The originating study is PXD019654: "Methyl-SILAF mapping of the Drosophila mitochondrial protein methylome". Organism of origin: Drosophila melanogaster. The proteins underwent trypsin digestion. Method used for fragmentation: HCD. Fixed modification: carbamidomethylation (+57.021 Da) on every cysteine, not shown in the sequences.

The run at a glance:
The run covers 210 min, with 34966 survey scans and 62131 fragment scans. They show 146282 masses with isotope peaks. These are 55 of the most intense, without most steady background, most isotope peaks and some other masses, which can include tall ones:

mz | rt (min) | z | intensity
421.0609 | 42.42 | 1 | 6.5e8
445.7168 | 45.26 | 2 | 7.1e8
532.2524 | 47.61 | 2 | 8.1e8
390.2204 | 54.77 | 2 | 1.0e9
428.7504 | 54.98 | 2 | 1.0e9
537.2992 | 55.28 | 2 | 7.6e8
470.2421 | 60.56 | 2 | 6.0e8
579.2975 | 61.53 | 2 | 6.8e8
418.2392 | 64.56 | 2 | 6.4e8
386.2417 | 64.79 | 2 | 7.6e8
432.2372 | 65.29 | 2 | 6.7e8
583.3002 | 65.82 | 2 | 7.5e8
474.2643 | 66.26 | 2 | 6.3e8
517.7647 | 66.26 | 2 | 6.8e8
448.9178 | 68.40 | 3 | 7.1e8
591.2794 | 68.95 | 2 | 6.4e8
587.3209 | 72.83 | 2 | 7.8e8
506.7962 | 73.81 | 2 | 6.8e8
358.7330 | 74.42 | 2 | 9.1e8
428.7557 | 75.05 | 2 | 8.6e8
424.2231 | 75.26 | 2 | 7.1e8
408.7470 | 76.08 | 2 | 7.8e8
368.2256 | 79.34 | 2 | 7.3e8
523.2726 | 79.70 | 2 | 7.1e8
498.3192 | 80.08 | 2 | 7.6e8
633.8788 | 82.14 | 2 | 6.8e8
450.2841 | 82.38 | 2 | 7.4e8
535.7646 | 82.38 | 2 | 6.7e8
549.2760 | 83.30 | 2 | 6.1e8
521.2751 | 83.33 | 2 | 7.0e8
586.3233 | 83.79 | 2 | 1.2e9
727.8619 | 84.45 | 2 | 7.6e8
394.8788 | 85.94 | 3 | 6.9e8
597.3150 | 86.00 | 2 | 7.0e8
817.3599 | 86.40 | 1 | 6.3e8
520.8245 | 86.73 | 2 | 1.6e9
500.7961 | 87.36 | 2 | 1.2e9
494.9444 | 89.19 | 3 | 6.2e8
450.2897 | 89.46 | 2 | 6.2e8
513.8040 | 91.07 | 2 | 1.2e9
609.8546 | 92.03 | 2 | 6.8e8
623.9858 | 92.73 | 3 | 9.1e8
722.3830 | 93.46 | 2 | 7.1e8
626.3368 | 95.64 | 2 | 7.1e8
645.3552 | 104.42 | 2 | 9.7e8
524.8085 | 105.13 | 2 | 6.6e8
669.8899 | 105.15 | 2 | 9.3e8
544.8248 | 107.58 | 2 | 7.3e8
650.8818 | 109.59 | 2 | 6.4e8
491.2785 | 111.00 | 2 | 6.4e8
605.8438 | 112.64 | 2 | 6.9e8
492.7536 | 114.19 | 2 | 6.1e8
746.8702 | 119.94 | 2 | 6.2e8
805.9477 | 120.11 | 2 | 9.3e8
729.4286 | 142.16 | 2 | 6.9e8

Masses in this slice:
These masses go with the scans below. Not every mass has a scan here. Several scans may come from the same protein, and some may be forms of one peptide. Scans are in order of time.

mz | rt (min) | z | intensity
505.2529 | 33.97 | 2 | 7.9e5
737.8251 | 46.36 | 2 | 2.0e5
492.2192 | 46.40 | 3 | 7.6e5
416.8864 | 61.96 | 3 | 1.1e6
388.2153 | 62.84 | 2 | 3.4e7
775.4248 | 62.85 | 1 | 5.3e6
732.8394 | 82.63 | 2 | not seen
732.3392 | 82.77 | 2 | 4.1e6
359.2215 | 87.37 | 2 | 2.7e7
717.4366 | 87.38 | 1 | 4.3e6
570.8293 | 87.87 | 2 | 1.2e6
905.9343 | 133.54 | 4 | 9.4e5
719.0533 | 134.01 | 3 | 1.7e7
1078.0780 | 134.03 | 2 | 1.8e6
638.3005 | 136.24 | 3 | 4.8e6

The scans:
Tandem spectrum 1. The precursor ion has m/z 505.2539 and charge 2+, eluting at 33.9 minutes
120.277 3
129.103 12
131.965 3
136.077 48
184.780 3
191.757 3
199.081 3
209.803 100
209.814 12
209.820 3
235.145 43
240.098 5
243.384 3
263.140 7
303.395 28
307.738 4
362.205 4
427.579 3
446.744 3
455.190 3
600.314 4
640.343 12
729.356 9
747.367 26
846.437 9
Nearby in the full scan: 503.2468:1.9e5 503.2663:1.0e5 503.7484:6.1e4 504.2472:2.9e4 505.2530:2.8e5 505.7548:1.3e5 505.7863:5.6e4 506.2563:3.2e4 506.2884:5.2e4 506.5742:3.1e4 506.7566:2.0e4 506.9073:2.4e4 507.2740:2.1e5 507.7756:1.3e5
Possible peptides:
1. YVEQQSQK	0.90
Source protein: Uncharacterized protein, isoform A (Dmel\CG44194, A0A0B4KFX0)
Peak annotations: y3 +SQK = 362.21; y6 +EQQ = 747.37; y7 +V = 846.44; b2 +YV = 263.14; y1-18 = 129.10; y5-18 = 600.31; y6-18 = 729.36; a2 = 235.15; imm Y = 136.08

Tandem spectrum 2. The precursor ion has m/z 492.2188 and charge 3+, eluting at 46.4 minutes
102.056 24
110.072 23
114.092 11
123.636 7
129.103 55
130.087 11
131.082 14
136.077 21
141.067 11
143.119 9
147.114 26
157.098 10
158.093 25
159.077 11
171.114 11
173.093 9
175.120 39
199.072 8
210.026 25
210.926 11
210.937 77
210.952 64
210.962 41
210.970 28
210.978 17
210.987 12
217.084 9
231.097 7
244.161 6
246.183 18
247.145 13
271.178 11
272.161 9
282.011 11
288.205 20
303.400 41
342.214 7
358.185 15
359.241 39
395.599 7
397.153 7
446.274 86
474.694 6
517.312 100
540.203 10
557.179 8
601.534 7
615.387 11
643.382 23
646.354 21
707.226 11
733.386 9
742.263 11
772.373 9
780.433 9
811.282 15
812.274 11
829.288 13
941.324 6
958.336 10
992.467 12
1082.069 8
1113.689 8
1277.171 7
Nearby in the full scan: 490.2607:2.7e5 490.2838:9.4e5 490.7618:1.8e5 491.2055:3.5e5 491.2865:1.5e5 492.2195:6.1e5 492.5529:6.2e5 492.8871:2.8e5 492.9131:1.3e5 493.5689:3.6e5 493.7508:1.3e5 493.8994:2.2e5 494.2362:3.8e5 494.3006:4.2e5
Possible peptides:
1. NACHGSDSEASALR	0.99
Source protein: Nucleoside diphosphate kinase (Q29QG0)
Peak annotations: y1 +R = 175.12; y2 +L = 288.21; y3 +A = 359.24; y4 +S = 446.27; y5 +A = 517.31; y6 +E = 646.35; y7 +S = 733.39; y10 +GSD = 992.47; b5 = 540.20; b7 +SD = 742.26; b8 +S = 829.29; b9 +E = 958.34; y2-17 = 271.18; y3-17 = 342.21; b8-18 = 811.28; b8-17 = 812.27; a2 = 158.09; int SAL = 272.16; imm E = 102.06; imm H = 110.07

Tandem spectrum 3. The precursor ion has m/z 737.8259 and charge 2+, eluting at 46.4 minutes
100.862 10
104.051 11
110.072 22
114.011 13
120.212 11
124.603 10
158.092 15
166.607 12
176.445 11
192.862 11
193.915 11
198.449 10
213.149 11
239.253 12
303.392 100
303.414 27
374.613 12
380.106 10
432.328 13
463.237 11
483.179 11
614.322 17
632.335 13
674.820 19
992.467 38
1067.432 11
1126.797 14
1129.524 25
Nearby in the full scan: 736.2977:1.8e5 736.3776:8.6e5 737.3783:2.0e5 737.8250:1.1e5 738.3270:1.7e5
Possible peptides:
1. NACHGSDSEASALR	0.60
2. anything else	0.40
Source protein: Nucleoside diphosphate kinase (Q29QG0), if the peptide is right
Peak annotations: y10 = 992.47; y11 +H = 1129.52; b4 = 483.18; a2 = 158.09; imm H = 110.07

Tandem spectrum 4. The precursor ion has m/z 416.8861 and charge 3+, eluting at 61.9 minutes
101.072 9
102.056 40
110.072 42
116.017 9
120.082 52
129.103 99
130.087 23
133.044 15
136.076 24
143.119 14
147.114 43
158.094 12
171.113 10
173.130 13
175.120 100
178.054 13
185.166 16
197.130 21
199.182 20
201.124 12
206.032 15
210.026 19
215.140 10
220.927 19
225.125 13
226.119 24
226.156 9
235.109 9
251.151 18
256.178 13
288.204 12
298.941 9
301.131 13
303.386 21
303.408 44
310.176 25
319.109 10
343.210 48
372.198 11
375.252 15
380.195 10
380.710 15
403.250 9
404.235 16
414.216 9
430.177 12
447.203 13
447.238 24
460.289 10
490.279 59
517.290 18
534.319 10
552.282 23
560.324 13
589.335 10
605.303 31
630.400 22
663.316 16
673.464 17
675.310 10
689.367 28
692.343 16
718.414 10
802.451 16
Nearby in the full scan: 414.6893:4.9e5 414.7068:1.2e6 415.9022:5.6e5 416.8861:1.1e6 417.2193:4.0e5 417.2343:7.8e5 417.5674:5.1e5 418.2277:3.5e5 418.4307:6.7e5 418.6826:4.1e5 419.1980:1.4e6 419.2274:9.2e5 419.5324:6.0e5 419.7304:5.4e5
Possible peptides:
1. KTGCIELHYK	0.99
Source protein: Uncharacterized protein, isoform A (Dmel\CG44194, A0A0B4KFX0)
Peak annotations: y1 +K = 147.11; y2 +Y = 310.18; y3 +H = 447.24; y4 +L = 560.32; y5 +E = 689.37; y6 +I = 802.45; b4 = 447.20; y1-18 = 129.10; y1-17 = 130.09; b4-17 = 430.18; imm E = 102.06; imm H = 110.07; imm C(cam) = 133.04; imm Y = 136.08
Likely also present: RVFNKDFPAR (3+), giving y1 = 175.12; b2 = 256.18; y3 = 343.21; b3 = 403.25; y4 = 490.28; b4 = 517.29

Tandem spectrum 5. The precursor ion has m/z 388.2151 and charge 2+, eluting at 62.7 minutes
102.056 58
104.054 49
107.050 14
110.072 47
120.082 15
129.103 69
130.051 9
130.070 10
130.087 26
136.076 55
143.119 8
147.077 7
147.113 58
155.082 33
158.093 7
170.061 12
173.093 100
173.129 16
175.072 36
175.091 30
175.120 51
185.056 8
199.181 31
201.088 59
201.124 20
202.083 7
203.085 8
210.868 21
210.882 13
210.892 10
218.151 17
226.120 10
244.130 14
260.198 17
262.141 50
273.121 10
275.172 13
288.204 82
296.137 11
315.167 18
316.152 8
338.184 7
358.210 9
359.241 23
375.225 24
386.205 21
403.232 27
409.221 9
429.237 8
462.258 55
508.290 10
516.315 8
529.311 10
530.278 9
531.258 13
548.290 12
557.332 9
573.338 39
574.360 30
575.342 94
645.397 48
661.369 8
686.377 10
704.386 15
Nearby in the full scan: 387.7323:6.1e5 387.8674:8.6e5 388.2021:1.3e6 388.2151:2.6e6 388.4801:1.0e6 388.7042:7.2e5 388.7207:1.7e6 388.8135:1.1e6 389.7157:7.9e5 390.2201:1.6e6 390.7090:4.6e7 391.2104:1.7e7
Possible peptides:
1. AELSLDK	0.99
Source protein: Leucine-rich PPR motif-containing protein, mitochondrial (bsf, Q9VJ86)
Peak annotations: y1 +K = 147.11; y2 +D = 262.14; y3 +L = 375.23; y4 +S = 462.26; y5 +L = 575.34; y6 +E = 704.39; b2 +AE = 201.09; y1-18 = 129.10; y1-17 = 130.09; y2-18 = 244.13; y5-18 = 557.33; y6-18 = 686.38; a2 = 173.09; int SLD = 316.15; int LSLD = 429.24; imm E = 102.06

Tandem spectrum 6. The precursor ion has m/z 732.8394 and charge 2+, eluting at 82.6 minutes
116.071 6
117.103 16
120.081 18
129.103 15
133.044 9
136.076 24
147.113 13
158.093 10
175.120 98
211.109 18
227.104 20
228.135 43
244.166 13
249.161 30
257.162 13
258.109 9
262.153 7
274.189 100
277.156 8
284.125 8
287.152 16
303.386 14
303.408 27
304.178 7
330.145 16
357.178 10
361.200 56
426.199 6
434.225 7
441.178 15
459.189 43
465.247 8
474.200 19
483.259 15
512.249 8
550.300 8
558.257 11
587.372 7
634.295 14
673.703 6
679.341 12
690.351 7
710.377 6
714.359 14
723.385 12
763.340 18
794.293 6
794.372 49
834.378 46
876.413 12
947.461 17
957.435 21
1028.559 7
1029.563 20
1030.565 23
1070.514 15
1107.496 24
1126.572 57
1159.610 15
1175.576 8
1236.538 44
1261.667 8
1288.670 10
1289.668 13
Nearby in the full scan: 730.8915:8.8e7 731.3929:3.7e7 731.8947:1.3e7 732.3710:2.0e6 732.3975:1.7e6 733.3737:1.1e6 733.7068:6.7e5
Possible peptides:
1. VQECIAETGDWR via the M+1 peak	0.99
Source protein: Uncharacterized protein, isoform A (Dmel\CG44194, A0A0B4KFX0)
Peak annotations: y1 +R = 175.12; y2 +W = 361.20; y5 +TGD = 634.30; y6 +E = 763.34; y7 +A = 834.38; y8 +I = 947.46; y9 +C = 1107.50; y10 +E = 1236.54; b2 +VQ = 228.14; b3 +E = 357.18; y1-17 = 158.09; b2-17 = 211.11; int ECIA = 474.20; imm C(cam) = 133.04

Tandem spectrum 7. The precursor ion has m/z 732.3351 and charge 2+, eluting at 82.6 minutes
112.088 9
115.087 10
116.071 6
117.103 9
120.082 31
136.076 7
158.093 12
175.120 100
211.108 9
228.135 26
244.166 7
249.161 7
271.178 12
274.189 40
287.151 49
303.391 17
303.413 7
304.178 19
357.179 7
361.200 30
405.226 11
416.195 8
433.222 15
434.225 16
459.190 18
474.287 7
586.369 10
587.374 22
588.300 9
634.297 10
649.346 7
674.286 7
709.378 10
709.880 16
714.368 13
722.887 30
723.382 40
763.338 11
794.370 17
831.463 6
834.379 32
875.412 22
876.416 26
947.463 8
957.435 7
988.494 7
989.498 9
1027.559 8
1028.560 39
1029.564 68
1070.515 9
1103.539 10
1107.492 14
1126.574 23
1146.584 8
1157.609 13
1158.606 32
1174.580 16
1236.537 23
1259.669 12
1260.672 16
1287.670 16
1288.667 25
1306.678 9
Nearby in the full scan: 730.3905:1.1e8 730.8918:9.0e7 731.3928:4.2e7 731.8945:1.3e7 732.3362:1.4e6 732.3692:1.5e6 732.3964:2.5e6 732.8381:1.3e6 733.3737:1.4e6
Possible peptides:
1. VQECIAETGDWR	0.99
Source protein: Uncharacterized protein, isoform A (Dmel\CG44194, A0A0B4KFX0)
Peak annotations: y1 +R = 175.12; y2 +W = 361.20; y5 +TGD = 634.30; y6 +E = 763.34; y7 +A = 834.38; y8 +I = 947.46; y9 +C = 1107.49; y10 +E = 1236.54; b2 +VQ = 228.14; b3 +E = 357.18; y1-17 = 158.09; y11-17^2 = 674.29; b2-17 = 211.11; imm R-17 = 112.09

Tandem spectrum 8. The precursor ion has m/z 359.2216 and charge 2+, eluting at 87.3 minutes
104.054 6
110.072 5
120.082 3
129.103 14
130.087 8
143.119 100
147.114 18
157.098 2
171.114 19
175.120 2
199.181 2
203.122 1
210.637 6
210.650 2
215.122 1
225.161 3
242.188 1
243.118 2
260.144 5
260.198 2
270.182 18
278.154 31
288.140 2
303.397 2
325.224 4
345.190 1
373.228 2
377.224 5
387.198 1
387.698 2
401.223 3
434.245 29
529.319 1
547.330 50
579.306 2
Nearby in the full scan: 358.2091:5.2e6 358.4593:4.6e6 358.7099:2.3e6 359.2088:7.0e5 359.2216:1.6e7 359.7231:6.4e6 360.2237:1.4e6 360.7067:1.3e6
Possible peptides:
1. GILGVMK	0.99
Source protein: a variant or close relative of Leucine-rich PPR motif-containing protein, mitochondrial (bsf, Q9VJ86)
Peak annotations: y1 +K = 147.11; y2 +M = 278.15; y3 +V = 377.22; y4 +G = 434.25; y5 +L = 547.33; b2 +GI = 171.11; y1-18 = 129.10; y1-17 = 130.09; y2-18 = 260.14; a2 = 143.12; int GV = 157.10; int LGV = 270.18; int GVM = 288.14; int LGVM = 401.22; imm M = 104.05

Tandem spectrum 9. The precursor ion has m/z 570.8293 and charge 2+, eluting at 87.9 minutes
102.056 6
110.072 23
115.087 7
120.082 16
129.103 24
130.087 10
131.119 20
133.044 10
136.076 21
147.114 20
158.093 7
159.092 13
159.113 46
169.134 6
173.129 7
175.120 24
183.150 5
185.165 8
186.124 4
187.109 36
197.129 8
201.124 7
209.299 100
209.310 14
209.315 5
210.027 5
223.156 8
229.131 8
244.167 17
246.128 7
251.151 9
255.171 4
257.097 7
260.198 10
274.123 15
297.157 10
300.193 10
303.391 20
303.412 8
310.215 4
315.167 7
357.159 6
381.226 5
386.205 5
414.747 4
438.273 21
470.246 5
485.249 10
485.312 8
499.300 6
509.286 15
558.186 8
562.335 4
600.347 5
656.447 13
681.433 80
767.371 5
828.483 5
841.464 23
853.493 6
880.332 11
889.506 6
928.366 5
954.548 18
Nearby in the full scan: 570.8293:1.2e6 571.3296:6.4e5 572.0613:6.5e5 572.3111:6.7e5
Possible peptides:
1. SVLCPVLQPK	0.99
Source protein: Ras-related protein Rac1 (Rac1, P40792)
Peak annotations: y1 +K = 147.11; y2 +P = 244.17; y4 +LQ = 485.31; y6 +PV = 681.43; y7 +C = 841.46; y8 +L = 954.55; b2 +SV = 187.11; b3 +L = 300.19; y1-18 = 129.10; y1-17 = 130.09; a2 = 159.11; int PVL = 310.22; int CPV = 357.16; int PVLQ = 438.27; int VLCP = 470.25; imm C(cam) = 133.04

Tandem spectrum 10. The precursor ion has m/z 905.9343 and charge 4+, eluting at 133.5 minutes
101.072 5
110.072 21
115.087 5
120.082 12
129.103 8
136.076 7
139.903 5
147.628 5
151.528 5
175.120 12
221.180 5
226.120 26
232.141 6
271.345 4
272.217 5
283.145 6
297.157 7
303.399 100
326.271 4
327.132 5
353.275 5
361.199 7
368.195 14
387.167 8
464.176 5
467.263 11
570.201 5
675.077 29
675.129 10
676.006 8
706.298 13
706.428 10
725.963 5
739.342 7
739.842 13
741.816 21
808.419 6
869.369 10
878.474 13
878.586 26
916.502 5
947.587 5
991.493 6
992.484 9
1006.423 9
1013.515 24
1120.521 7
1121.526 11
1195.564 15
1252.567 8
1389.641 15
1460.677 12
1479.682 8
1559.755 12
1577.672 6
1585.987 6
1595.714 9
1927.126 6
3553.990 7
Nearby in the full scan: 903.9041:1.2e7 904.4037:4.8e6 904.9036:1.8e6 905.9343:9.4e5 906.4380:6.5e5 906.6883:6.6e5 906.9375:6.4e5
Possible peptides:
1. [+42.0106]-MDGHSWLHFSNGAIPQAAVVAGHDSDGDTIFIGR	0.90
Source protein: TA01985p (CG31086-RA, D2NUI1)
Peak annotations: y1 +R = 175.12; y2 +G = 232.14; y6 = 706.43; y8 +GD = 878.47; y11 +DSD = 1195.56; y13 +GH = 1389.64; y14 +A = 1460.68; y15 +V = 1559.76; y20^2 = 1013.52; y20^3 = 676.01; b5 = 570.20; b7 +WL = 869.37; b8 +H = 1006.42; b12^2 = 706.30; b13^2 +A = 741.82; b14 +I = 1595.71; int PQA = 297.16; int PQAA = 368.20; int PQAAV = 467.26; imm Q = 101.07; imm H = 110.07; imm F = 120.08

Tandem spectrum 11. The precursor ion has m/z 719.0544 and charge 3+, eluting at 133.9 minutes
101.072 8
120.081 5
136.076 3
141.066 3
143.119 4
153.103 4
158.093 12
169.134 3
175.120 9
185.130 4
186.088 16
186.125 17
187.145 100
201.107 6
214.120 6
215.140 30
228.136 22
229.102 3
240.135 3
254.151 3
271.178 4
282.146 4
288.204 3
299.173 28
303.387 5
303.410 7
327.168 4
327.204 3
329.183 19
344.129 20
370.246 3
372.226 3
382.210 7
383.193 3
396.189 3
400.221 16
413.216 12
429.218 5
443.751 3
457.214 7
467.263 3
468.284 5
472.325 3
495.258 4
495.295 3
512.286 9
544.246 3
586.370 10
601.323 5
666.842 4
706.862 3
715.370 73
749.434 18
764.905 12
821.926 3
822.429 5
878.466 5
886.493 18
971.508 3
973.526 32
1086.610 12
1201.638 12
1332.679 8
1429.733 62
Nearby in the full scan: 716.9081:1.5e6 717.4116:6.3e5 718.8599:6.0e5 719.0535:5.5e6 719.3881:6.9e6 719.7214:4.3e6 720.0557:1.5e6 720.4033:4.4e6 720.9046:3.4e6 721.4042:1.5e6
Possible peptides:
1. TLNALNVPMDISHYNALLR	0.99
Source protein: Leucine-rich PPR motif-containing protein, mitochondrial (bsf, Q9VJ86)
Peak annotations: y1 +R = 175.12; y2 +L = 288.20; y4 +AL = 472.33; y5 +N = 586.37; y6 +Y = 749.43; y7 +H = 886.49; y7^2 = 443.75; y8 +S = 973.53; y9 +I = 1086.61; y10 +D = 1201.64; y10^2 = 601.32; y11 +M = 1332.68; y11^2 = 666.84; y12 +P = 1429.73; y12^2 = 715.37; y13^2 +V = 764.91; y14^2 +N = 821.93; y15^2 +L = 878.47; b2 +TL = 215.14; b3 +N = 329.18; b4 +A = 400.22; y1-17 = 158.09; y2-17 = 271.18; y12-17^2 = 706.86; b4-18 = 382.21; b4-17 = 383.19; b5-18 = 495.30; a2 = 187.15; a4 = 372.23; int AL = 185.13; int NA = 186.09; int NV-28 = 186.13; int PM-28 = 201.11; int NV = 214.12; int LN = 228.14; int PM = 229.10; int LNA = 299.17; int LNV = 327.20; int PMD = 344.13; int NALN = 413.22; int PMDI = 457.21; int PMDIS = 544.25; imm Y = 136.08; y14^2 isotope = 822.43

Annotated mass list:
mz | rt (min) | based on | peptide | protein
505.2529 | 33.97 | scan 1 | YVEQQSQK | Uncharacterized protein, isoform A (A0A0B4KFX0)
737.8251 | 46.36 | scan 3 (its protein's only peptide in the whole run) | NACHGSDSEASALR (uncertain) | Nucleoside diphosphate kinase (Q29QG0), if the peptide is right (rests on one peptide)
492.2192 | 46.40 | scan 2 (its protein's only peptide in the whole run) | NACHGSDSEASALR | Nucleoside diphosphate kinase (Q29QG0) (rests on one peptide)
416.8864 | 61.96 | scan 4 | KTGCIELHYK | Uncharacterized protein, isoform A (A0A0B4KFX0)
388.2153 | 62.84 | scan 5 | AELSLDK | bsf
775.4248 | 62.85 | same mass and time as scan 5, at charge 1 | AELSLDK | bsf
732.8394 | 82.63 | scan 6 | VQECIAETGDWR via the M+1 peak | Uncharacterized protein, isoform A (A0A0B4KFX0)
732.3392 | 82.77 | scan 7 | VQECIAETGDWR | Uncharacterized protein, isoform A (A0A0B4KFX0)
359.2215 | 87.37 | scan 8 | GILGVMK | a variant or close relative of bsf
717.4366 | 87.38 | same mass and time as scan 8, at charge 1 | GILGVMK | a variant or close relative of bsf
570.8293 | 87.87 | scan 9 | SVLCPVLQPK | Rac1
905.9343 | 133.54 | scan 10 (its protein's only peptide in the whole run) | [+42.0106]-MDGHSWLHFSNGAIPQAAVVAGHDSDGDTIFIGR | TA01985p (D2NUI1) (rests on one peptide)
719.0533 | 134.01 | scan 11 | TLNALNVPMDISHYNALLR | bsf
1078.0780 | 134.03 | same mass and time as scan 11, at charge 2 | TLNALNVPMDISHYNALLR | bsf
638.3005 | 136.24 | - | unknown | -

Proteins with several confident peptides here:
- Scans 1, 4, 6 and 7: 3 peptides of Uncharacterized protein, isoform A (Dmel\CG44194, A0A0B4KFX0). These scans cover residues 16-37 and 53-60 of its 65 residues.
- Scans 5, 8 and 11: 3 peptides of Leucine-rich PPR motif-containing protein, mitochondrial (bsf, Q9VJ86) or of its close relatives.